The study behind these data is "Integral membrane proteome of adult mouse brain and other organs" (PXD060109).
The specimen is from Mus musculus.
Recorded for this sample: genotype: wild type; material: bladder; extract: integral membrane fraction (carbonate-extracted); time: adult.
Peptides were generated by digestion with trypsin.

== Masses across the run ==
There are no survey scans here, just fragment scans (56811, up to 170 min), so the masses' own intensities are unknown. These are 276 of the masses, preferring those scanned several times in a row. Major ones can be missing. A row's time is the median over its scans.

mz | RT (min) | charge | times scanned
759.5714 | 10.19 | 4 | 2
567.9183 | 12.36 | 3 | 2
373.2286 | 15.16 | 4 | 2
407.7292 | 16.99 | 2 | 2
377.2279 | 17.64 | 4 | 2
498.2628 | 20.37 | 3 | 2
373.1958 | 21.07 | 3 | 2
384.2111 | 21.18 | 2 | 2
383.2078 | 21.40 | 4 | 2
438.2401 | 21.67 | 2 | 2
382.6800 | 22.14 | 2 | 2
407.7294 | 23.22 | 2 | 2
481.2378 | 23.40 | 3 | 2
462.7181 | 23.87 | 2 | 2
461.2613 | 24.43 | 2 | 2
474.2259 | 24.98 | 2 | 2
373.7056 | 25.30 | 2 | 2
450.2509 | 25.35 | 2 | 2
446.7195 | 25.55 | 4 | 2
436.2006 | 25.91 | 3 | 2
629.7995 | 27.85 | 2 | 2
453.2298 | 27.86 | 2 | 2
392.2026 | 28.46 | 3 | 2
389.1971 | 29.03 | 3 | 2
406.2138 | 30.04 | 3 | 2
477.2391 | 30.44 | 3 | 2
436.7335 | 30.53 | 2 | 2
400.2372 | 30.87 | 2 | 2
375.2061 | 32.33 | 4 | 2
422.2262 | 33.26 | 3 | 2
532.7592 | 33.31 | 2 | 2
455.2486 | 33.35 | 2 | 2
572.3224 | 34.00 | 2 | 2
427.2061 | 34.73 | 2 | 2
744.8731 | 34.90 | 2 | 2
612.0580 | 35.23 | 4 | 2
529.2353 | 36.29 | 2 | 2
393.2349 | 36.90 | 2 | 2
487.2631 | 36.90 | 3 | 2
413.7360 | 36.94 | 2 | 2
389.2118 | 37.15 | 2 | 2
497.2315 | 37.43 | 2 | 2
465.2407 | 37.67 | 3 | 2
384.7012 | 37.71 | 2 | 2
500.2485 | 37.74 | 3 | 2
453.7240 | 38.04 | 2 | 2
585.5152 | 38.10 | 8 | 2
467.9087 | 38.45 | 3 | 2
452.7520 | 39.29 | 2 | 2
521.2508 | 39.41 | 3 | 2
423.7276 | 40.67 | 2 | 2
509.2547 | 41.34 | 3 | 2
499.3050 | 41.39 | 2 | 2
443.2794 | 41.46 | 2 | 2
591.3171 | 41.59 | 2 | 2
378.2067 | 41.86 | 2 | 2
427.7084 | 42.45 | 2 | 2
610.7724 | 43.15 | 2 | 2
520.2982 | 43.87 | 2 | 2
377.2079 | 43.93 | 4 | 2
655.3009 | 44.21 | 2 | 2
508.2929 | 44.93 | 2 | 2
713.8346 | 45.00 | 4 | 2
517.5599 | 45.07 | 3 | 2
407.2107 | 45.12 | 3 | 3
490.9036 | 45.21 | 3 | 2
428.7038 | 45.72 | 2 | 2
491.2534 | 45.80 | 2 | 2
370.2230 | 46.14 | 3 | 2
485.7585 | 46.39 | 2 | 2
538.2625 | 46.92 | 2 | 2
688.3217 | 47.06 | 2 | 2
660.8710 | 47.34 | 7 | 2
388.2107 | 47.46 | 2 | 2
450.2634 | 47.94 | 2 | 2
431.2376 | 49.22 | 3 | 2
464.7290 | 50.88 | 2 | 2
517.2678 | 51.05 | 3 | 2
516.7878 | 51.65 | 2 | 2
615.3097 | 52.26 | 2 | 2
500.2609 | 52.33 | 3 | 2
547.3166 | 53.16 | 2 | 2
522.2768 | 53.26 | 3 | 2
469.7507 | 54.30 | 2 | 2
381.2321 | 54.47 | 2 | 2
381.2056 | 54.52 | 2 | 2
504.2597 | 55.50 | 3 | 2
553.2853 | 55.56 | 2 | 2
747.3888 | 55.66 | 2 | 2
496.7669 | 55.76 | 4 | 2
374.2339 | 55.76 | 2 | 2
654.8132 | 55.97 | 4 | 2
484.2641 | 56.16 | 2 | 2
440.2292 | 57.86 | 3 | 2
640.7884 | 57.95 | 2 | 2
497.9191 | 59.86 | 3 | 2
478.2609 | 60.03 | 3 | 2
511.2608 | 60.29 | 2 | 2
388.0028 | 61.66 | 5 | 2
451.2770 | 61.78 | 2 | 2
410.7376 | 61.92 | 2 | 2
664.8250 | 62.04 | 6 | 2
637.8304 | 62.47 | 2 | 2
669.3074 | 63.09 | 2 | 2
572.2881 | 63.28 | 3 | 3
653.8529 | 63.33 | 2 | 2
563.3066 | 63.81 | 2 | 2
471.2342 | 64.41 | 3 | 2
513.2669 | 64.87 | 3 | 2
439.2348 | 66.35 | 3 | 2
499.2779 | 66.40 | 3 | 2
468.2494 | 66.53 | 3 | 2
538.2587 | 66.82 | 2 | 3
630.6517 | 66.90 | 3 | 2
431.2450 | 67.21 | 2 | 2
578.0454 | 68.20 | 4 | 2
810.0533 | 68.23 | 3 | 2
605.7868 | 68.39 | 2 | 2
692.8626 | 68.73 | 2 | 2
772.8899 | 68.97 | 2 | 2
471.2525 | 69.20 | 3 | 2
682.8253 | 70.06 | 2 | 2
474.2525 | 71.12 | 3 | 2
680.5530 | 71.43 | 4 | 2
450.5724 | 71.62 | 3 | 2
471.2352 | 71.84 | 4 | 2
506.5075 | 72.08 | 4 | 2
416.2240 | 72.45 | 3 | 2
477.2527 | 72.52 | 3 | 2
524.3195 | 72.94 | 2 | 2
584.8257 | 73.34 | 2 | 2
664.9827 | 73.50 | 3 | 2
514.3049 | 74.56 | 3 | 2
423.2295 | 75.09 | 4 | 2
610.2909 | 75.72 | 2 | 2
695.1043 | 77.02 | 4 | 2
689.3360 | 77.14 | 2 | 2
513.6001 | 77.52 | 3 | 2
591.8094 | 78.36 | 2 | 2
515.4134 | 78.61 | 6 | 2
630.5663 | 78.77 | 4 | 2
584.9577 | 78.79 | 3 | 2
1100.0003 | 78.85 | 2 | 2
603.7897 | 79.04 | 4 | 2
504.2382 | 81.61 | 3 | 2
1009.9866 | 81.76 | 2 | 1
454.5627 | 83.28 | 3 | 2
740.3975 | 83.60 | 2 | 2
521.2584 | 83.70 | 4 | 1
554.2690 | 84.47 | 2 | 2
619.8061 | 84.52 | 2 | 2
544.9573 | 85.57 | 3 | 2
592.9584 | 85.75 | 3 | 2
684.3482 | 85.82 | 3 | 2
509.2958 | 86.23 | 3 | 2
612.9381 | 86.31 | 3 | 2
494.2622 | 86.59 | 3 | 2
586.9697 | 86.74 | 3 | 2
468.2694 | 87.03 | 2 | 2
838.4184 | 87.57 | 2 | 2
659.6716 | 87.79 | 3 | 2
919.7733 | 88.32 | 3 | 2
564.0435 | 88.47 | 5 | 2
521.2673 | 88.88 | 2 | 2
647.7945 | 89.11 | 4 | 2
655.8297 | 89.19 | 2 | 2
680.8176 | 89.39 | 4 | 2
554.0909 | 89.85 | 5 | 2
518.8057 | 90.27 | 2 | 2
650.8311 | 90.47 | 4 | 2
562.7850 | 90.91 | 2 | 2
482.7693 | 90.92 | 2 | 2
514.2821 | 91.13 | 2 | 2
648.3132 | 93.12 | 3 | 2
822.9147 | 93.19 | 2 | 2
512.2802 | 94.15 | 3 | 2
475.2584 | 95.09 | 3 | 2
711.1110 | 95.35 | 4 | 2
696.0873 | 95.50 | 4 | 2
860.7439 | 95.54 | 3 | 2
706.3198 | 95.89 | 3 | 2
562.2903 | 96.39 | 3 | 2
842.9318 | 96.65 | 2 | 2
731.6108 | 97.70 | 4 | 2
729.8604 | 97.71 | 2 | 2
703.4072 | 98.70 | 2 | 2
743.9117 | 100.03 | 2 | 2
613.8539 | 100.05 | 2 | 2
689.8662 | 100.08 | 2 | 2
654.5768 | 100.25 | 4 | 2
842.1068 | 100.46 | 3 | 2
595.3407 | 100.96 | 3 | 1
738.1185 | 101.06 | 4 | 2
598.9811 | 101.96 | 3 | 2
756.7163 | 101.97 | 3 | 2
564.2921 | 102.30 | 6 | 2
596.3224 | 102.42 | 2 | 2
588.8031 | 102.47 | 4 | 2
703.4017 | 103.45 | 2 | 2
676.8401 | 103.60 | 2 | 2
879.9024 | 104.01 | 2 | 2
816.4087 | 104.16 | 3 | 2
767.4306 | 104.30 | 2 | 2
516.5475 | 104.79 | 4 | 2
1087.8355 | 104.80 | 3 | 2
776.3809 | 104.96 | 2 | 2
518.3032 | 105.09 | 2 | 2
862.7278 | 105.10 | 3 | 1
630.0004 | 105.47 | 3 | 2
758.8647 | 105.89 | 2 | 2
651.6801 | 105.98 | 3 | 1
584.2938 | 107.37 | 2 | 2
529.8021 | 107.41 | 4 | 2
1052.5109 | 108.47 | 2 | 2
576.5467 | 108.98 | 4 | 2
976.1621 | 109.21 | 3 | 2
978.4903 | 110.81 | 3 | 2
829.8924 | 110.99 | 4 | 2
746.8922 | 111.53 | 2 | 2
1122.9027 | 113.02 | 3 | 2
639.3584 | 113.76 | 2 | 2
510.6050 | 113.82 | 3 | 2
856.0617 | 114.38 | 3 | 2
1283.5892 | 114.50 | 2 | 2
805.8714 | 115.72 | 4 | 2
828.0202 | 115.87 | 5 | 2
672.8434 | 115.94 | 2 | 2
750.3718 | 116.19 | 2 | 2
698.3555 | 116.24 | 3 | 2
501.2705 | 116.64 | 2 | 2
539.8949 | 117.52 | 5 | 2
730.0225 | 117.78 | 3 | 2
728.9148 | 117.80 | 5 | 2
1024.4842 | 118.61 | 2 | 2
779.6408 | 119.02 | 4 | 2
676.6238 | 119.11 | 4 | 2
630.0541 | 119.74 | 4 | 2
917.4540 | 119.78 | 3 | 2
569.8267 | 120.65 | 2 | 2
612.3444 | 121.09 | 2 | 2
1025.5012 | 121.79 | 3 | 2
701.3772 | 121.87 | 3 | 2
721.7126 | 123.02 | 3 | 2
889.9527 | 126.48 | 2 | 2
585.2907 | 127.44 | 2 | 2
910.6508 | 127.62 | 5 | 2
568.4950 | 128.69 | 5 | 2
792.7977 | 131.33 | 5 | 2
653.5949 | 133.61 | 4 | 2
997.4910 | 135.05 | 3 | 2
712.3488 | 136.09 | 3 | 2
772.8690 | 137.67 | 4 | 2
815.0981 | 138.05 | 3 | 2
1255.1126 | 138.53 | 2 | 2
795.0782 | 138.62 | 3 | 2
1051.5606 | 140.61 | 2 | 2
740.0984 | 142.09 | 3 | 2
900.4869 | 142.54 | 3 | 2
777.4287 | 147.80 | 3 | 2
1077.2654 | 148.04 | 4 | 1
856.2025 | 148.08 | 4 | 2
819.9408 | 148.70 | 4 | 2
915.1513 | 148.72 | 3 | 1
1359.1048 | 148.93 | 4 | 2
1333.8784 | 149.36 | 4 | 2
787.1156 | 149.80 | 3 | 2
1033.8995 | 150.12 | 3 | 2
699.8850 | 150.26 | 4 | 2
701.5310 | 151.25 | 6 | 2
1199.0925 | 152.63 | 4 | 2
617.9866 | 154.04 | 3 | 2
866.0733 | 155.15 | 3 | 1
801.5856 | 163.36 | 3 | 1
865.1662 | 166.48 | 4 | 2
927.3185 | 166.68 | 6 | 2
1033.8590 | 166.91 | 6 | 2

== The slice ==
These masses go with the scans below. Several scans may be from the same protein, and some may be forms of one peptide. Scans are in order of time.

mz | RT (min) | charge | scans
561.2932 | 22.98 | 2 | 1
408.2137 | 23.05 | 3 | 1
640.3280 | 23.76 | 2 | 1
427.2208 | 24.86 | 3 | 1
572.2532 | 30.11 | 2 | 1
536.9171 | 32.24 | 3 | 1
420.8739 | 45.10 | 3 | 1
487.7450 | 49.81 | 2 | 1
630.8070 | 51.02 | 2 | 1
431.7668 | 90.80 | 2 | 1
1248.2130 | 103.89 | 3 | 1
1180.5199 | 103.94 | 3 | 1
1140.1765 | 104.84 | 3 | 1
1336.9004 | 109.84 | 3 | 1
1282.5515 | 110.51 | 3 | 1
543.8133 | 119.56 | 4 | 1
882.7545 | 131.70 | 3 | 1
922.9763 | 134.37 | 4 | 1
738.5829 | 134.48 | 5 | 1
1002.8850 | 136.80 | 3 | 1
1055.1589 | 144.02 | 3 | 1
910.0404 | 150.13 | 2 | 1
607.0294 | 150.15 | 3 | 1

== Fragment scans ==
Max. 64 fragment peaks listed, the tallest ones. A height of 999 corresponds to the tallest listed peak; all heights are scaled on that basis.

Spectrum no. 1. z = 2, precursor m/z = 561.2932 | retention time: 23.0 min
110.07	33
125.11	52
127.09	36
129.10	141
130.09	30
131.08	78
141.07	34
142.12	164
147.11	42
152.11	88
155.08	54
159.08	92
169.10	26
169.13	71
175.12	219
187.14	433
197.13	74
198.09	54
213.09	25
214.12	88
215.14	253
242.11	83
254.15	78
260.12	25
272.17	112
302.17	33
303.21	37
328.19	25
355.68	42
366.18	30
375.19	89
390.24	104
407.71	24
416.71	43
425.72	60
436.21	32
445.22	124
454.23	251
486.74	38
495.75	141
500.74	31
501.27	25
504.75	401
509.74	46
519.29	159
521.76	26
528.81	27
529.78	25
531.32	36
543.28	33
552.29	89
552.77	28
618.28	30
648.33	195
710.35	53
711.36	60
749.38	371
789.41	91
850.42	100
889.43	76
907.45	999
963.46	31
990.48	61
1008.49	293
Proposed peptides: {"LTGTTEESKR": "firm"}
From: a variant or close relative of Collagen alpha-3(VI) chain (Col6a3, E9PWQ3)
Annotation: 131.08 [int TG-CO] | 141.07 [int TG-H2O] | 159.08 [int TG] | 175.12 [y1] | 187.14 [a2] | 197.13 [b2-H2O] | 215.14 [b2] | 242.11 [int TGT-H2O] | 254.15 [b3-H2O] | 260.12 [int TGT] | 303.21 [y2] | 375.19 [y6^2+] | 390.24 [y3] | 416.71 [y7-H2O^2+] | 425.72 [y7^2+] | 445.22 [y8-H2O^2+] | 454.23 [y8^2+] | 495.75 [y9-H2O^2+] | 501.27 [y4-H2O] | 504.75 [y9^2+] | 519.29 [y4] | 552.29 [precursor-H2O^2+] | 552.77 [precursor-NH3^2+] | 648.33 [y5] | 749.38 [y6] | 850.42 [y7] | 889.43 [y8-H2O] | 907.45 [y8] | 990.48 [y9-H2O] | 1008.49 [y9]

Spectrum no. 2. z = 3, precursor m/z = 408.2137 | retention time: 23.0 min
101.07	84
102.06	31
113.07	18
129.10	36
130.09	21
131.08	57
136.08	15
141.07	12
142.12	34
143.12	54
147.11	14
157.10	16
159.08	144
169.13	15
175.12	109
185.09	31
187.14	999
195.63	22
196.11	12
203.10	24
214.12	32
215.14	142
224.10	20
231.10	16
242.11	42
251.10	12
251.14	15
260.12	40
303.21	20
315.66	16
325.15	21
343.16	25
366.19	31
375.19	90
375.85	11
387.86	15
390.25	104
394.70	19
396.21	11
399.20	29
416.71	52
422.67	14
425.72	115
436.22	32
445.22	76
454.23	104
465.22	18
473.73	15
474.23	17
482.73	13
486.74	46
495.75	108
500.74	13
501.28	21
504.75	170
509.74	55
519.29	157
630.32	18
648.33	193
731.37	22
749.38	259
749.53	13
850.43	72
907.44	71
Compared with scan 1, this peptide measures about 101.05 Da heavier. Shared peaks include scan 1's y5, y6, y6^2+, y7, y7^2+, y8, y8^2+ and y9^2+.
Proposed peptides: {"TLTGTTEESKR": "firm"}
From: a variant or close relative of Collagen alpha-3(VI) chain (Col6a3, E9PWQ3)
Annotation: 102.06 [imm E] | 131.08 [int TG-CO] | 141.07 [int TG-H2O] | 159.08 [int TG] | 175.12 [y1] | 185.09 [int TT-H2O] | 187.14 [a2] | 195.63 [y3^2+] | 203.10 [int TT] | 215.14 [b2] | 231.10 [int TE] | 242.11 [int TGT-H2O] | 251.14 [y4-H2O^2+] | 260.12 [int TGT] | 303.21 [y2] | 315.66 [y5-H2O^2+] | 366.19 [y6-H2O^2+] | 375.19 [y6^2+] | 390.25 [y3] | 416.71 [y7-H2O^2+] | 425.72 [y7^2+] | 445.22 [y8-H2O^2+] | 454.23 [y8^2+] | 495.75 [y9-H2O^2+] | 501.28 [y4-H2O] | 504.75 [y9^2+] | 519.29 [y4] | 630.32 [y5-H2O] | 648.33 [y5] | 731.37 [y6-H2O] | 749.38 [y6] | 850.43 [y7] | 907.44 [y8]

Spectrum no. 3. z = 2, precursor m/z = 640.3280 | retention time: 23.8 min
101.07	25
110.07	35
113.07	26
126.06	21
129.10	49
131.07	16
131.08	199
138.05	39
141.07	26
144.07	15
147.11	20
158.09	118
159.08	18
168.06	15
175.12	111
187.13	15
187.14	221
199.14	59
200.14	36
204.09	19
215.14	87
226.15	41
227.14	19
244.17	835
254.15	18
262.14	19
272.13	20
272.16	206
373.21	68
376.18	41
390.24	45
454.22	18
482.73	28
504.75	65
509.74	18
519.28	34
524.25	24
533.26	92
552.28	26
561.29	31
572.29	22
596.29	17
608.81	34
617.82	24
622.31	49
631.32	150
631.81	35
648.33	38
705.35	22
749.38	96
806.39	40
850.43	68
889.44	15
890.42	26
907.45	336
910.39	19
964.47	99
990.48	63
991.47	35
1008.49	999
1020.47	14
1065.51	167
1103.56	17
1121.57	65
Against scan 2, this peptide measures about 57.02 Da heavier. Shared peaks include scan 2's y3, y4, y5, y6, y7, y8, y8^2+ and y9^2+. Moved by the same mass: scan 2's b2 to 272.16.
Proposed peptides: {"[Carbamidomethyl]-TLTGTTEESKR": "fair"}
From: a variant or close relative of Collagen alpha-3(VI) chain (Col6a3, E9PWQ3), if the peptide is right
Annotation: 131.08 [a1] | 158.09 [y1-NH3] | 159.08 [b1] | 175.12 [y1] | 187.14 [int LT-CO] | 215.14 [int LT] | 244.17 [a2] | 254.15 [b2-H2O] | 272.16 [b2] | 373.21 [b3] | 390.24 [y3] | 454.22 [y8^2+] | 504.75 [y9^2+] | 519.28 [y4] | 552.28 [y10-H2O^2+] | 561.29 [y10^2+] | 631.32 [precursor-H2O^2+] | 631.81 [precursor-NH3^2+] | 648.33 [y5] | 749.38 [y6] | 850.43 [y7] | 889.44 [y8-H2O] | 890.42 [b8] | 907.45 [y8] | 990.48 [y9-H2O] | 991.47 [y9-NH3] | 1008.49 [y9] | 1103.56 [y10-H2O] | 1121.57 [y10]

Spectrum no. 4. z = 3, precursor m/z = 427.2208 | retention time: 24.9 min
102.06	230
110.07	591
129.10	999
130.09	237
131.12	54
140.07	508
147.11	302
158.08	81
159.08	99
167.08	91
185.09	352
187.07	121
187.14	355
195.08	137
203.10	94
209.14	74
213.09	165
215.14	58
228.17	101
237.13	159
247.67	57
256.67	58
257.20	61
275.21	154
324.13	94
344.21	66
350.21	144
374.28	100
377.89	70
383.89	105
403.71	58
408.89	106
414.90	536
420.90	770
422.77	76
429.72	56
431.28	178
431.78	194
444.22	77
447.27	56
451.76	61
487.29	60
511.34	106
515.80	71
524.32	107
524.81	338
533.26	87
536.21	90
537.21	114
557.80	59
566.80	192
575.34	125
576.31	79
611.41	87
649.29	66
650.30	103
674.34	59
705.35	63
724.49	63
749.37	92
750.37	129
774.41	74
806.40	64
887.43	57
Proposed peptides: {"TLTGTTEESK[Carbamidomethyl]R": "speculative"}
From: a variant or close relative of Collagen alpha-3(VI) chain (Col6a3, E9PWQ3), if the peptide is right
Annotation: 102.06 [imm E] | 187.14 [a2] | 215.14 [b2] | 403.71 [y6^2+] | 447.27 [y3] | 533.26 [y9^2+] | 576.31 [y4] | 705.35 [y5] | 806.40 [y6]

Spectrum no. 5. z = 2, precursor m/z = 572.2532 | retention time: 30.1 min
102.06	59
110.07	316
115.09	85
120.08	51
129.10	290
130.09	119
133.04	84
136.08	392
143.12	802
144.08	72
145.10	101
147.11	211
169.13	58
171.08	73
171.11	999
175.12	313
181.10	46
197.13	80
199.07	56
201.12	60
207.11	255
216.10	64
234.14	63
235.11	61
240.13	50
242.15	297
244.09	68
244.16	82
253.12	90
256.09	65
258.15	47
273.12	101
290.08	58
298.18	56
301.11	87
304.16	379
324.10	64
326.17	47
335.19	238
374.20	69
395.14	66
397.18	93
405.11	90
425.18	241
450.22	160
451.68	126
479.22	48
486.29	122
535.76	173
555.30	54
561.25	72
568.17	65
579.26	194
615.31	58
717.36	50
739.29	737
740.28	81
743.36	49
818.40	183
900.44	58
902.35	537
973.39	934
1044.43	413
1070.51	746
Proposed peptides: {"VAAYC[Carbamidomethyl]EDTSK": "firm"}
From: All-trans retinoic acid-induced differentiation factor (Atraid, Q6PGD0)
Annotation: 102.06 [imm E] | 129.10 [y1-H2O] | 130.09 [y1-NH3] | 133.04 [imm C(cam)] | 136.08 [imm Y] | 143.12 [a2] | 147.11 [y1] | 171.11 [b2] | 207.11 [int AY-CO] | 234.14 [y2] | 235.11 [int AY] | 242.15 [b3] | 290.08 [int C[Carbamidomethyl]E] | 324.10 [int YC[Carbamidomethyl]] | 335.19 [y3] | 395.14 [int AYC[Carbamidomethyl]] | 405.11 [int C[Carbamidomethyl]ED] | 450.22 [y4] | 451.68 [y7^2+] | 561.25 [y5-H2O] | 568.17 [int YC[Carbamidomethyl]ED] | 579.26 [y5] | 739.29 [y6] | 902.35 [y7] | 973.39 [y8] | 1044.43 [y9]

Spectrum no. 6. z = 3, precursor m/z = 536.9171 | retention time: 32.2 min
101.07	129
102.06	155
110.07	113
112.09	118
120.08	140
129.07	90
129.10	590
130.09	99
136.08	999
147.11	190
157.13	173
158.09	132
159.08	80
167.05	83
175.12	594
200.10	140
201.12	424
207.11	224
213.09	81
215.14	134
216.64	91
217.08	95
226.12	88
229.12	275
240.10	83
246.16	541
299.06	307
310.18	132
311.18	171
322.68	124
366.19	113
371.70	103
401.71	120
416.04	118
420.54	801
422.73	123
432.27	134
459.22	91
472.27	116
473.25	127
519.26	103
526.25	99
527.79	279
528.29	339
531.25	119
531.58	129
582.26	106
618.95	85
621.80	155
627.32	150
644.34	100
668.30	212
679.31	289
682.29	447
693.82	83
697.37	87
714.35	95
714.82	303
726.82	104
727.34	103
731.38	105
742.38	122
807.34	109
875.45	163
Proposed peptides: unknown

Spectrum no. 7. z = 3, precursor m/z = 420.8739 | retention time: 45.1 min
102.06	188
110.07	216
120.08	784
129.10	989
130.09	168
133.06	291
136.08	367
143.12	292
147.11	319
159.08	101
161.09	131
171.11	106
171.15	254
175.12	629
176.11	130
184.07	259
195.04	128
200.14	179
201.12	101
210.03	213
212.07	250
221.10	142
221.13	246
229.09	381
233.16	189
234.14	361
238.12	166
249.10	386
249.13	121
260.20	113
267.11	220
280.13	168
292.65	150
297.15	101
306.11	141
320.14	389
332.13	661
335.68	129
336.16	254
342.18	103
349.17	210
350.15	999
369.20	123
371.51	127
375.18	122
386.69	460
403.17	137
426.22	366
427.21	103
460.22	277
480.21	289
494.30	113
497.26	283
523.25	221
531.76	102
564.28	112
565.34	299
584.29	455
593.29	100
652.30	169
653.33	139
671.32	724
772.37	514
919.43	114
Proposed peptides: {"NNLFTSSAGH[Carbamidomethyl]R": "good"}
From: Collagen alpha-3(VI) chain (Col6a3, E9PWQ3)
Annotation: 110.07 [imm H] | 120.08 [imm F] | 175.12 [y1] | 212.07 [b2-NH3] | 229.09 [b2] | 292.65 [y5^2+] | 336.16 [y6^2+] | 342.18 [b3] | 369.20 [y2] | 386.69 [y7^2+] | 426.22 [y3] | 460.22 [y8^2+] | 497.26 [y4] | 584.29 [y5] | 671.32 [y6] | 772.37 [y7] | 919.43 [y8]

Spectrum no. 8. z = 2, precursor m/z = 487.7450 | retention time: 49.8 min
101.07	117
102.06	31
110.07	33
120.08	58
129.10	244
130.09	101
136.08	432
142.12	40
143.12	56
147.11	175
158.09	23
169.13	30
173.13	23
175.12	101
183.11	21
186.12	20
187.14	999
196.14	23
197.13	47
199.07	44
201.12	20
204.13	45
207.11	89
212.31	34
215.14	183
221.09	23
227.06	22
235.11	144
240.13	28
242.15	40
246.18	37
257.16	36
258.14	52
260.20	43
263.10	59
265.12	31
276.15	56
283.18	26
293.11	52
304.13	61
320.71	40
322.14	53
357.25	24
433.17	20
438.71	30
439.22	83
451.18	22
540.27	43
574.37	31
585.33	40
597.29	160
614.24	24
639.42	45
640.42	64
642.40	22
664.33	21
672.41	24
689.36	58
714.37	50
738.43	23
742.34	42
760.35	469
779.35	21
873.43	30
Proposed peptides: {"TLYGTYEK": "firm"}
From: Immunity-related GTPase family M protein 1 (Irgm1, Q60766)
Annotation: 102.06 [imm E] | 129.10 [y1-H2O] | 130.09 [y1-NH3] | 136.08 [imm Y] | 147.11 [y1] | 187.14 [a2] | 197.13 [b2-H2O] | 215.14 [b2] | 221.09 [int YG] | 258.14 [y2-H2O] | 265.12 [int TY] | 276.15 [y2] | 293.11 [int YE] | 304.13 [int YGT-H2O] | 322.14 [int YGT] | 439.22 [y3] | 451.18 [int GTYE] | 540.27 [y4] | 597.29 [y5] | 742.34 [y6-H2O] | 760.35 [y6] | 873.43 [y7]

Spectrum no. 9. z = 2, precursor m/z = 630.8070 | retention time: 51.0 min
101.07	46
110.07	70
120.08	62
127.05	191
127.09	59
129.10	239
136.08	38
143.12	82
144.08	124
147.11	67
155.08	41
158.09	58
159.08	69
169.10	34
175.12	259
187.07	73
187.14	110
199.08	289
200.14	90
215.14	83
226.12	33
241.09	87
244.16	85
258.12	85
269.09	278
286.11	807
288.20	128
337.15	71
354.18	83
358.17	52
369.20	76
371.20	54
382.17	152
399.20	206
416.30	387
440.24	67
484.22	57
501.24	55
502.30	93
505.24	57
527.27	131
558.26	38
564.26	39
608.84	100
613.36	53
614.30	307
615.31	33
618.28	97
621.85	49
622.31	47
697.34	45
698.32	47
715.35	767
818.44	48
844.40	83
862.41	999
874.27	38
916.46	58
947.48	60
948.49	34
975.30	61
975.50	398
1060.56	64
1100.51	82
Proposed peptides: {"[Carbamidomethyl]-NNLFTSSAGHR": "tentative"}
From: Collagen alpha-3(VI) chain (Col6a3, E9PWQ3), if the peptide is right
Annotation: 110.07 [imm H] | 120.08 [imm F] | 144.08 [a1] | 158.09 [y1-NH3] | 159.08 [int SA] | 175.12 [y1] | 258.12 [a2] | 269.09 [b2-NH3] | 286.11 [b2] | 358.17 [y7^2+] | 369.20 [y3] | 371.20 [a3] | 382.17 [b3-NH3] | 399.20 [b3] | 440.24 [y4] | 527.27 [y5] | 614.30 [y6] | 697.34 [y7-H2O] | 698.32 [y7-NH3] | 715.35 [y7] | 844.40 [y8-H2O] | 862.41 [y8] | 975.50 [y9]

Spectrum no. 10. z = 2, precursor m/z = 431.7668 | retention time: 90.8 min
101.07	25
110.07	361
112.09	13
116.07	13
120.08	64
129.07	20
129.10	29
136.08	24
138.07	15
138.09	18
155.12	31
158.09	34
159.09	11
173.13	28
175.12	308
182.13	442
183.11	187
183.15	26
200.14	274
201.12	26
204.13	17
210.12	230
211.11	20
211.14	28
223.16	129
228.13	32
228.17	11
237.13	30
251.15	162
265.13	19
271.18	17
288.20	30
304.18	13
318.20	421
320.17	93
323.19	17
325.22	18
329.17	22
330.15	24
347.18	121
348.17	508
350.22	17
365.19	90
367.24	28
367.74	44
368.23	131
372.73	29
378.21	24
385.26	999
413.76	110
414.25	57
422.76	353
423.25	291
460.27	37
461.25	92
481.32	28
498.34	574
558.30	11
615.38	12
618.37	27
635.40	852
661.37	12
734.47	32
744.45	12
Proposed peptides: {"HLNLPLR": "tentative", "HLNPLLR": "speculative"}
Annotation under the best match: 110.07 [imm H] | 112.09 [imm R-NH3] | 158.09 [y1-NH3] | 175.12 [y1] | 183.15 [int LP-CO] | 200.14 [int LN-CO] | 211.14 [int LP] | 223.16 [a2] | 228.13 [int LN] | 251.15 [b2] | 271.18 [y2-NH3] | 288.20 [y2] | 347.18 [b3-H2O] | 348.17 [b3-NH3] | 365.19 [b3] | 367.24 [y3-H2O] | 368.23 [y3-NH3] | 385.26 [y3] | 422.76 [precursor-H2O^2+] | 423.25 [precursor-NH3^2+] | 460.27 [b4-H2O] | 461.25 [b4-NH3] | 481.32 [y4-NH3] | 498.34 [y4] | 558.30 [b5-NH3]

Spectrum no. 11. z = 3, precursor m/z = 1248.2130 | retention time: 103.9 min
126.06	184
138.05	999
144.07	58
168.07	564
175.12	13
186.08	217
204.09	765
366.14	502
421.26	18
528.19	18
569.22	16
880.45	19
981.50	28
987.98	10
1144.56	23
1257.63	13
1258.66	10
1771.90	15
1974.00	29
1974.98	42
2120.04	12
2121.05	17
Proposed peptides: {"ALN[Glycan:HexNAc5Hex5Fuc1]GSALYTGSSLDFVR": "good"}
From: Collagen alpha-3(VI) chain (Col6a3, E9PWQ3)
Annotation: 138.05 [HexNAc fragment] | 144.07 [HexNAc fragment] | 168.07 [HexNAc-2H2O] | 175.12 [y1] | 186.08 [HexNAc-H2O] | 204.09 [HexNAc] | 366.14 [HexHexNAc] | 421.26 [y3] | 528.19 [Hex2HexNAc] | 880.45 [y8] | 981.50 [y9] | 1144.56 [y10] | 1974.00 [Y1] | 2120.04 [Y1+Fuc] | 2121.05 [Y1+Fuc 13C]

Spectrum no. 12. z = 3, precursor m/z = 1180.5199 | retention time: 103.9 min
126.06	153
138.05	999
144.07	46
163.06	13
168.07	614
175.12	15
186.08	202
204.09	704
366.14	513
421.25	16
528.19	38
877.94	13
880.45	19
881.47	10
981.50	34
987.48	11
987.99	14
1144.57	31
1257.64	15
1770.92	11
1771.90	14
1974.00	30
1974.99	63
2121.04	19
Proposed peptides: {"ALNGSALYTGSSLDFVR plus an N-glycan near 1769 Da; its composition is open": "good"}
From: Collagen alpha-3(VI) chain (Col6a3, E9PWQ3)
Annotation: 138.05 [HexNAc fragment] | 144.07 [HexNAc fragment] | 168.07 [HexNAc-2H2O] | 175.12 [y1] | 186.08 [HexNAc-H2O] | 204.09 [HexNAc] | 366.14 [HexHexNAc] | 421.25 [y3] | 528.19 [Hex2HexNAc] | 880.45 [y8] | 981.50 [y9] | 987.48 [Y1^2+] | 987.99 [Y1^2+ 13C] | 1144.57 [y10] | 1257.64 [y11] | 1770.92 [Y0] | 1974.00 [Y1]

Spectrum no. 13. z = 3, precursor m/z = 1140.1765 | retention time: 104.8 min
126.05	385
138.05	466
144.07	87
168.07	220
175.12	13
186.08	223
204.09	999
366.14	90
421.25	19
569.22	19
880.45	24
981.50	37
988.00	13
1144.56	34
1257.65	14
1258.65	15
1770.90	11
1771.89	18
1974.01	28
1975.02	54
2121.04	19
Proposed peptides: unidentified

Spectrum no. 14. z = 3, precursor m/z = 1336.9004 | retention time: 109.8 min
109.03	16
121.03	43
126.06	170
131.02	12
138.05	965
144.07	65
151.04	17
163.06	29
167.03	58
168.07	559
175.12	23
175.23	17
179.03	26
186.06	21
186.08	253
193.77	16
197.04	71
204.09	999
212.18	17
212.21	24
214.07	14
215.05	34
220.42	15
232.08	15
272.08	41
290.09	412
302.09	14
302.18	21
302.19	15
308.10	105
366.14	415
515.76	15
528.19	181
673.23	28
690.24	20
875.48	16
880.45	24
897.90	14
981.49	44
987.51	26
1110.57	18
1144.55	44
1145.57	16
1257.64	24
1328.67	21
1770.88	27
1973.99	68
Proposed peptides: {"ALN[Glycan:HexNAc4Hex5NeuGc2]GSALYTGSSLDFVR isolated at M+1": "good"}
From: Collagen alpha-3(VI) chain (Col6a3, E9PWQ3)
Annotation: 138.05 [HexNAc fragment] | 144.07 [HexNAc fragment] | 168.07 [HexNAc-2H2O] | 175.12 [y1] | 186.08 [HexNAc-H2O] | 204.09 [HexNAc] | 290.09 [NeuGc-H2O] | 308.10 [NeuGc] | 366.14 [HexHexNAc] | 528.19 [Hex2HexNAc] | 880.45 [y8] | 981.49 [y9] | 987.51 [Y1^2+] | 1144.55 [y10] | 1257.64 [y11] | 1328.67 [y12] | 1770.88 [Y0] | 1973.99 [Y1]

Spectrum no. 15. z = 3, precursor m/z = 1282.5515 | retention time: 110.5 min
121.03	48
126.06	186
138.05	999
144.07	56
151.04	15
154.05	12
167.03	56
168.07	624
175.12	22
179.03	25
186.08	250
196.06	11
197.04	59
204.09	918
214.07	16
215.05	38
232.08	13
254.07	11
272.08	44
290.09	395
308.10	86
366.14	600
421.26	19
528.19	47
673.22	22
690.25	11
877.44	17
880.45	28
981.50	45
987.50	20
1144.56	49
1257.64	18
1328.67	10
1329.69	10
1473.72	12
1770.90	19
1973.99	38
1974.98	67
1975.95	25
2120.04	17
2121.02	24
Proposed peptides: {"ALNGSALYTGSSLDFVR plus an N-glycan near 2075 Da; its composition is open": "good"}
From: Collagen alpha-3(VI) chain (Col6a3, E9PWQ3)
Annotation: 138.05 [HexNAc fragment] | 144.07 [HexNAc fragment] | 168.07 [HexNAc-2H2O] | 175.12 [y1] | 186.08 [HexNAc-H2O] | 204.09 [HexNAc] | 290.09 [NeuGc-H2O] | 308.10 [NeuGc] | 366.14 [HexHexNAc] | 421.26 [y3] | 528.19 [Hex2HexNAc] | 880.45 [y8] | 981.50 [y9] | 987.50 [Y1^2+] | 1144.56 [y10] | 1257.64 [y11] | 1770.90 [Y0] | 1973.99 [Y1]

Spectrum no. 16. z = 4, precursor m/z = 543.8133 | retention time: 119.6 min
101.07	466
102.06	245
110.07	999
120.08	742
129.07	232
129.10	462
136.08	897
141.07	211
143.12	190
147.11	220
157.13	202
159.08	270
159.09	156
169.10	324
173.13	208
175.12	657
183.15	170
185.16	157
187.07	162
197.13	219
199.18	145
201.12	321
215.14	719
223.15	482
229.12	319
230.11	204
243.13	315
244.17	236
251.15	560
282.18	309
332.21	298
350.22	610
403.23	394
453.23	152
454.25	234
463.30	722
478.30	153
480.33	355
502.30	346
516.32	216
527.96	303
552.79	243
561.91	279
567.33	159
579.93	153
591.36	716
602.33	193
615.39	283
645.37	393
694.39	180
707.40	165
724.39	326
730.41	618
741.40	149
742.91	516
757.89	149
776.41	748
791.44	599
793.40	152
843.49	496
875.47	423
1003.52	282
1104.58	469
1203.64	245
Proposed peptides: {"HIVLQPPAIVTQVMEVNKR": "firm"}
From: Collagen alpha-3(VI) chain (Col6a3, E9PWQ3)
Annotation: 101.07 [imm Q] | 102.06 [imm E] | 110.07 [imm H] | 169.10 [int PA] | 173.13 [int VT-CO] | 175.12 [y1] | 201.12 [int VT] | 223.15 [a2] | 229.12 [int EV] | 230.11 [int TQ] | 251.15 [b2] | 282.18 [int PAI] | 332.21 [b3-H2O] | 350.22 [b3] | 463.30 [b4] | 516.32 [y4] | 527.96 [y14^3+] | 552.79 [y9^2+] | 591.36 [b5] | 602.33 [y10^2+] | 645.37 [y5] | 694.39 [y12^2+] | 742.91 [y13^2+] | 776.41 [y6] | 791.44 [y14^2+] | 875.47 [y7] | 1003.52 [y8] | 1104.58 [y9] | 1203.64 [y10]

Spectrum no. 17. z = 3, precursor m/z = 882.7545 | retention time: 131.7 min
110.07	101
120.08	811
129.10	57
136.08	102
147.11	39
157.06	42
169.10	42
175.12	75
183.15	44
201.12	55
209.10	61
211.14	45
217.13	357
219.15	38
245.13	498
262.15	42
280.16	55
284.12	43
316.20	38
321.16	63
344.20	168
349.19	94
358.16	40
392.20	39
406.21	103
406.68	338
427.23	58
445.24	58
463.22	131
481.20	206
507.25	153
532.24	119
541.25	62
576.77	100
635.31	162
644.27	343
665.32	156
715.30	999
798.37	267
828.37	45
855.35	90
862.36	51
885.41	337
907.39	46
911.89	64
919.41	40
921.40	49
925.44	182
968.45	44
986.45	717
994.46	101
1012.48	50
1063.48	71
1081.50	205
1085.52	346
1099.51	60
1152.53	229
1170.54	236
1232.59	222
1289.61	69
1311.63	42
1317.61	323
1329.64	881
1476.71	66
Proposed peptides: {"[Acetyl]-AETHYAPLSSAFPFVTSYQTGSSR": "firm"}
From: Immunity-related GTPase family M protein 1 (Irgm1, Q60766)
Annotation: 110.07 [imm H] | 120.08 [imm F] | 136.08 [imm Y] | 169.10 [int AP] | 175.12 [y1] | 183.15 [int PL-CO] | 201.12 [int LS] | 211.14 [int PL] | 217.13 [int FP-CO] | 245.13 [int FP] | 262.15 [y2] | 344.20 [int PFV] | 349.19 [y3] | 358.16 [b6^2+] | 392.20 [int FPF] | 406.21 [y4] | 406.68 [b7^2+] | 445.24 [int YAPL] | 463.22 [b8^2+] | 481.20 [b4] | 507.25 [y5] | 541.25 [b10-H2O^2+] | 576.77 [b11-H2O^2+] | 635.31 [y6] | 644.27 [b5] | 665.32 [y12^2+] | 715.30 [b6] | 798.37 [y7] | 885.41 [y8] | 925.44 [b8] | 968.45 [y9-H2O] | 986.45 [y9] | 994.46 [b9-H2O] | 1012.48 [b9] | 1081.50 [b10-H2O] | 1085.52 [y10] | 1099.51 [b10] | 1152.53 [b11-H2O] | 1170.54 [b11] | 1232.59 [y11] | 1289.61 [a12] | 1311.63 [y12-H2O] | 1317.61 [b12] | 1329.64 [y12] | 1476.71 [y13]

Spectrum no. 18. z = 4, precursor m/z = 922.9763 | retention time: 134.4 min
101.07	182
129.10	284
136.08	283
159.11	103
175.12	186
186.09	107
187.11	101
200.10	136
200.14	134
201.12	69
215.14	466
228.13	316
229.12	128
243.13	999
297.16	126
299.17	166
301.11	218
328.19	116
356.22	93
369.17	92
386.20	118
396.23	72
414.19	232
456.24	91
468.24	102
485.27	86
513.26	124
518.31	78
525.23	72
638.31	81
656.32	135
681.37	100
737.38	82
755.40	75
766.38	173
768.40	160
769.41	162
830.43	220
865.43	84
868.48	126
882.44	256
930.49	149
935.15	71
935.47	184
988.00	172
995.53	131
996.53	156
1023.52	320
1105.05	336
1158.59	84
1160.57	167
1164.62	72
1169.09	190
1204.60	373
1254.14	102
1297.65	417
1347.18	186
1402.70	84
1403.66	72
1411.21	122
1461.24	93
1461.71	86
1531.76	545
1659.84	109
Proposed peptides: {"LEIGQDLVQVSVAQYADTVKPEFYLNSYTNKR": "firm"}
From: Collagen alpha-3(VI) chain (Col6a3, E9PWQ3)
Annotation: 101.07 [imm Q] | 136.08 [imm Y] | 159.11 [int VS-CO] | 175.12 [y1] | 186.09 [int GQ] | 187.11 [int VS] | 200.10 [int AQ] | 200.14 [int VQ-CO] | 201.12 [int TV] | 215.14 [a2] | 228.13 [int VQ] | 229.12 [int DL] | 243.13 [b2] | 299.17 [int IGQ] | 301.11 [int GQD] | 328.19 [int DLV] | 356.22 [b3] | 386.20 [int SVAQ] | 456.24 [int QDLV] | 518.31 [y4] | 638.31 [b6-H2O] | 656.32 [b6] | 681.37 [y5] | 766.38 [y12^2+] | 768.40 [y6] | 769.41 [b7] | 830.43 [y13^2+] | 865.43 [y22^3+] | 868.48 [b8] | 882.44 [y7] | 930.49 [y15^2+] | 988.00 [y16^2+] | 995.53 [y8] | 996.53 [b9] | 1023.52 [y17^2+] | 1105.05 [y18^2+] | 1158.59 [y9] | 1160.57 [y19-NH3^2+] | 1164.62 [b11-H2O] | 1169.09 [y19^2+] | 1204.60 [y20^2+] | 1254.14 [y21^2+] | 1297.65 [y22^2+] | 1347.18 [y23^2+] | 1402.70 [y24-NH3^2+] | 1411.21 [y24^2+] | 1461.24 [b26^2+] | 1531.76 [y12] | 1659.84 [y13]

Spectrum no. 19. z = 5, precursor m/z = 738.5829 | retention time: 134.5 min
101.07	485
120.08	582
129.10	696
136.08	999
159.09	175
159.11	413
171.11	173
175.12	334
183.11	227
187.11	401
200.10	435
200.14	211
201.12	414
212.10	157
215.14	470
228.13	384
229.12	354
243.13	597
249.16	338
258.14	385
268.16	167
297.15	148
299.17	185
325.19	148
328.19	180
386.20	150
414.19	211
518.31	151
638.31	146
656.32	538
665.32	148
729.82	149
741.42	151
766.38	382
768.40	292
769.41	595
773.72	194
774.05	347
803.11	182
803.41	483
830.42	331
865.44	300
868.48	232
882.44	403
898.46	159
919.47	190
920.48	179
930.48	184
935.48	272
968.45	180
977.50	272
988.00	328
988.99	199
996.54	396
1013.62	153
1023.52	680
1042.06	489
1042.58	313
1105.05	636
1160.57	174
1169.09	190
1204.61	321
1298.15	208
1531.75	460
Same neutral mass as scan 18, at another charge and at about the same time. The peaks in common include scan 18's y12^2+, y13^2+, y16^2+, y17^2+, y18^2+, y19^2+, y20^2+ and y22^3+.
Proposed peptides: {"LEIGQDLVQVSVAQYADTVKPEFYLNSYTNKR": "firm"}
From: Collagen alpha-3(VI) chain (Col6a3, E9PWQ3)
Annotation: 101.07 [imm Q] | 120.08 [imm F] | 136.08 [imm Y] | 159.11 [int VS-CO] | 171.11 [int IG] | 175.12 [y1] | 183.11 [int TV-H2O] | 187.11 [int VS] | 200.10 [int AQ] | 200.14 [int VQ-CO] | 201.12 [int TV] | 215.14 [a2] | 228.13 [int VQ] | 229.12 [int DL] | 243.13 [b2] | 258.14 [int SVA] | 299.17 [int IGQ] | 328.19 [int DLV] | 386.20 [int SVAQ] | 518.31 [y4] | 638.31 [b6-H2O] | 656.32 [b6] | 741.42 [a7] | 766.38 [y12^2+] | 768.40 [y6] | 769.41 [b7] | 803.41 [y20^3+] | 830.42 [y13^2+] | 865.44 [y22^3+] | 868.48 [b8] | 882.44 [y7] | 898.46 [y23^3+] | 988.00 [y16^2+] | 996.54 [b9] | 1023.52 [y17^2+] | 1105.05 [y18^2+] | 1160.57 [y19-NH3^2+] | 1169.09 [y19^2+] | 1204.61 [y20^2+] | 1531.75 [y12]

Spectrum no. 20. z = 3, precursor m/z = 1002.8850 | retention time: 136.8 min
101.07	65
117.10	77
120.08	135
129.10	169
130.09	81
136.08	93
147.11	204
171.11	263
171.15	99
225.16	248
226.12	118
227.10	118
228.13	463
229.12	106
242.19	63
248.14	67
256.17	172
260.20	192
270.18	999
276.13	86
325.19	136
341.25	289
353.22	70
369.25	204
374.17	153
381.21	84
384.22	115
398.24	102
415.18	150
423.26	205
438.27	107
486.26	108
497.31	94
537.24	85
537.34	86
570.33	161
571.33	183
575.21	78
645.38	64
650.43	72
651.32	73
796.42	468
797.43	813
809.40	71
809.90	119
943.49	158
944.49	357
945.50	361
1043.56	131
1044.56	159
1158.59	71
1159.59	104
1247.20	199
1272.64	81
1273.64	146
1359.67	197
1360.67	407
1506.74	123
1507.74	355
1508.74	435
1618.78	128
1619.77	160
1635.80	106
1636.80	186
Proposed peptides: {"VEEGVPQVLVLISAGPSSDEIRDSVVALK": "tentative"}
From: Collagen alpha-3(VI) chain (Col6a3, E9PWQ3), if the peptide is right
Annotation: 101.07 [imm Q] | 129.10 [y1-H2O] | 130.09 [y1-NH3] | 147.11 [y1] | 229.12 [b2] | 242.19 [y2-H2O] | 260.20 [y2] | 415.18 [b4] | 1247.20 [y24^2+]
Probably co-isolated: IGVVQFSNDVFPEFYLK/2 at m/z 1001.52, with 171.11 [b2] | 270.18 [b3] | 369.25 [b4] | 423.26 [y3] | 497.31 [b5] | 570.33 [y4] | 796.42 [y6] | 943.49 [y7]

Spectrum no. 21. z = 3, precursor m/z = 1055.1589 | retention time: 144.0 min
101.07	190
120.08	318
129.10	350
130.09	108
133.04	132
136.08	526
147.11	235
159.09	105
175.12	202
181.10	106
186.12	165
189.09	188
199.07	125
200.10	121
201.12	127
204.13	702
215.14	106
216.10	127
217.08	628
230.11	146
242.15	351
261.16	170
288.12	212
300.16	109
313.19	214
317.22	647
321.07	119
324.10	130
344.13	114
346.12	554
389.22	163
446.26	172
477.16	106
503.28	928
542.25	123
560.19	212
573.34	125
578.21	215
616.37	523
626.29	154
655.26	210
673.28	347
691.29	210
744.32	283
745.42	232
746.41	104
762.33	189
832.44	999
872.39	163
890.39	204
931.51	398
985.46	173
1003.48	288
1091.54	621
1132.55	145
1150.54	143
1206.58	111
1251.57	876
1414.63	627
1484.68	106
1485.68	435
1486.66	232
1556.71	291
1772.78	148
Proposed peptides: {"SEEMTLAQLFLQSEAAYC[Carbamidomethyl]C[Carbamidomethyl]VSELGELGK": "firm"}
From: V-type proton ATPase 116 kDa subunit a 1 (Atp6v0a1, Q9Z1G4)
Annotation: 101.07 [imm Q] | 120.08 [imm F] | 129.10 [y1-H2O] | 130.09 [y1-NH3] | 133.04 [imm C(cam)] | 136.08 [imm Y] | 147.11 [y1] | 186.12 [y2-H2O] | 189.09 [a2] | 199.07 [b2-H2O] | 200.10 [int AQ] | 204.13 [y2] | 215.14 [int TL] | 216.10 [int QS] | 217.08 [b2] | 242.15 [int QL] | 261.16 [int LF] | 288.12 [int SEA] | 313.19 [int LAQ] | 317.22 [y3] | 321.07 [int C[Carbamidomethyl]C[Carbamidomethyl]] | 324.10 [int YC[Carbamidomethyl]] | 346.12 [b3] | 389.22 [int QLF] | 446.26 [y4] | 477.16 [b4] | 503.28 [y5] | 578.21 [b5] | 616.37 [y6] | 626.29 [y11^2+] | 673.28 [b6-H2O] | 691.29 [b6] | 744.32 [b7-H2O] | 762.33 [b7] | 832.44 [y8] | 872.39 [b8-H2O] | 890.39 [b8] | 931.51 [y9] | 985.46 [b9-H2O] | 1003.48 [b9] | 1091.54 [y10] | 1150.54 [b10] | 1251.57 [y11] | 1414.63 [y12] | 1485.68 [y13] | 1556.71 [y14] | 1772.78 [y16]

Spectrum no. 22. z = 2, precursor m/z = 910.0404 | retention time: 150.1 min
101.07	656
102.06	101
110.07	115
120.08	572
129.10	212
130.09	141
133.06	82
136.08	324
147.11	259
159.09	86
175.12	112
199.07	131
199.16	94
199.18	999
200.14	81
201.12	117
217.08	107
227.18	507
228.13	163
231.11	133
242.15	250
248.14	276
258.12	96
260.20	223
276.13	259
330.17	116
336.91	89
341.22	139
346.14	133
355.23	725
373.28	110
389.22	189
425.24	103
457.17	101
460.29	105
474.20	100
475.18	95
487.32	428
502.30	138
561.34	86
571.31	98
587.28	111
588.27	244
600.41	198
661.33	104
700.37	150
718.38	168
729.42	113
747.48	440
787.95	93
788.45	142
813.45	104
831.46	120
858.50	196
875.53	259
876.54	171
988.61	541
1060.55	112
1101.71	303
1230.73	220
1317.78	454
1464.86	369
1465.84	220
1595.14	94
Proposed peptides: {"LIQFSEILQFLNILK": "firm"}
From: Calcium-activated potassium channel subunit alpha-1 (Kcnma1, Q08460)
Annotation: 101.07 [imm Q] | 102.06 [imm E] | 120.08 [imm F] | 129.10 [y1-H2O] | 130.09 [y1-NH3] | 147.11 [y1] | 199.07 [int SE-H2O] | 199.18 [a2] | 200.14 [int LN-CO] | 217.08 [int SE] | 227.18 [b2] | 228.13 [int LN] | 242.15 [int IQ] | 248.14 [int QF-CO] | 260.20 [y2] | 276.13 [int QF] | 330.17 [int SEI] | 341.22 [int LNI] | 355.23 [b3] | 373.28 [y3] | 389.22 [int IQF] | 487.32 [y4] | 502.30 [b4] | 571.31 [b5-H2O] | 600.41 [y5] | 700.37 [b6-H2O] | 718.38 [b6] | 747.48 [y6] | 787.95 [y13-H2O^2+] | 788.45 [y13-NH3^2+] | 813.45 [b7-H2O] | 831.46 [b7] | 858.50 [y7-NH3] | 875.53 [y7] | 988.61 [y8] | 1101.71 [y9] | 1230.73 [y10] | 1317.78 [y11] | 1464.86 [y12]

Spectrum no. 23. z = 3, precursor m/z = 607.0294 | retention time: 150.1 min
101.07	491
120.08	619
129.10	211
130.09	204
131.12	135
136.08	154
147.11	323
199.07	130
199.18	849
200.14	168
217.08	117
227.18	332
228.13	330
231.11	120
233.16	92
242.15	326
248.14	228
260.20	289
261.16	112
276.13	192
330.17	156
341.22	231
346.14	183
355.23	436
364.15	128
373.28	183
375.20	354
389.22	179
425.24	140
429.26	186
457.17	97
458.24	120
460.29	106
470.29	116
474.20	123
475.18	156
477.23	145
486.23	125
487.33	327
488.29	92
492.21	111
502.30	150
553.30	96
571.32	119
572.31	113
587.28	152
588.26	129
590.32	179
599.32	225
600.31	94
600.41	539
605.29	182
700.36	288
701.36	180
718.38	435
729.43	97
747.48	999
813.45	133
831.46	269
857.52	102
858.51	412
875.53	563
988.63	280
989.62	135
The same neutral mass as scan 22, in a different charge state and at about the same time. Recurring here: that scan's b7, y1, y2, y3, y4, y5, y6 and y7.
Proposed peptides: {"LIQFSEILQFLNILK": "firm"}
From: Calcium-activated potassium channel subunit alpha-1 (Kcnma1, Q08460)
Annotation: 101.07 [imm Q] | 120.08 [imm F] | 129.10 [y1-H2O] | 130.09 [y1-NH3] | 147.11 [y1] | 199.07 [int SE-H2O] | 199.18 [a2] | 200.14 [int LN-CO] | 217.08 [int SE] | 227.18 [b2] | 228.13 [int LN] | 233.16 [int FL-CO] | 242.15 [int IQ] | 248.14 [int QF-CO] | 260.20 [y2] | 261.16 [int FL] | 276.13 [int QF] | 330.17 [int SEI] | 341.22 [int LNI] | 346.14 [int FSE-H2O] | 355.23 [b3] | 364.15 [int FSE] | 373.28 [y3] | 375.20 [int FLN] | 389.22 [int IQF] | 470.29 [y4-NH3] | 477.23 [int FSEI] | 487.33 [y4] | 488.29 [int FLNI] | 492.21 [int QFSE] | 502.30 [b4] | 571.32 [b5-H2O] | 572.31 [b5-NH3] | 600.41 [y5] | 700.36 [b6-H2O] | 701.36 [b6-NH3] | 718.38 [b6] | 747.48 [y6] | 813.45 [b7-H2O] | 831.46 [b7] | 858.51 [y7-NH3] | 875.53 [y7]

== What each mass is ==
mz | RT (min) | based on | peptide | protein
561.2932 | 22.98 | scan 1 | LTGTTEESKR | a variant or close relative of Col6a3
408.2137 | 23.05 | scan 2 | TLTGTTEESKR | a variant or close relative of Col6a3
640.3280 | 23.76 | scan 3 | [Carbamidomethyl]-TLTGTTEESKR (uncertain) | a variant or close relative of Col6a3, if the peptide is right
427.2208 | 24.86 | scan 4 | TLTGTTEESK[Carbamidomethyl]R (only a guess) | a variant or close relative of Col6a3, if the peptide is right
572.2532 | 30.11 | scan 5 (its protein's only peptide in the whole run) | VAAYC[Carbamidomethyl]EDTSK | Atraid (rests on one peptide)
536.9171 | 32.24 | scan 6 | unknown | -
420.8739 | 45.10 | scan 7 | NNLFTSSAGH[Carbamidomethyl]R | Col6a3
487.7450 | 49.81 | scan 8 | TLYGTYEK | Irgm1
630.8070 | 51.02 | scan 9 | [Carbamidomethyl]-NNLFTSSAGHR (uncertain) | Col6a3, if the peptide is right
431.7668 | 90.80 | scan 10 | HLNLPLR (only a guess) | -
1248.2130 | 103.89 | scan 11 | ALN[Glycan:HexNAc5Hex5Fuc1]GSALYTGSSLDFVR | Col6a3
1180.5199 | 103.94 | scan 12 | ALNGSALYTGSSLDFVR with an N-glycan of about 1769 Da, composition not settled | Col6a3
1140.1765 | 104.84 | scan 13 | unknown | -
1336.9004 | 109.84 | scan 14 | ALN[Glycan:HexNAc4Hex5NeuGc2]GSALYTGSSLDFVR isolated at M+1 | Col6a3
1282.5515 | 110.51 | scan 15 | ALNGSALYTGSSLDFVR carrying about 2075 Da of N-glycan of unsettled composition | Col6a3
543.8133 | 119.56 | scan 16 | HIVLQPPAIVTQVMEVNKR | Col6a3
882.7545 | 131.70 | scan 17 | [Acetyl]-AETHYAPLSSAFPFVTSYQTGSSR | Irgm1
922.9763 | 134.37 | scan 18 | LEIGQDLVQVSVAQYADTVKPEFYLNSYTNKR | Col6a3
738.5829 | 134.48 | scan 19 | LEIGQDLVQVSVAQYADTVKPEFYLNSYTNKR | Col6a3
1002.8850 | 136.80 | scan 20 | VEEGVPQVLVLISAGPSSDEIRDSVVALK (uncertain) | Col6a3, if the peptide is right
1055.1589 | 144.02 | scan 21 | SEEMTLAQLFLQSEAAYC[Carbamidomethyl]C[Carbamidomethyl]VSELGELGK | Atp6v0a1
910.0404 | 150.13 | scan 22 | LIQFSEILQFLNILK | Kcnma1
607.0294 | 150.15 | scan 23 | LIQFSEILQFLNILK | Kcnma1

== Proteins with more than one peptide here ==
- Scans 1, 2, 7, 11, 12, 14, 15, 16, 18 and 19: 6 peptides of Collagen alpha-3(VI) chain (Col6a3, E9PWQ3) or of its close relatives. Scans 3, 4, 9 and 20 may belong here too.
- Scans 8 and 17: 2 peptides of Immunity-related GTPase family M protein 1 (Irgm1, Q60766). These scans cover residues 18-41 and 263-270 of its 409 residues.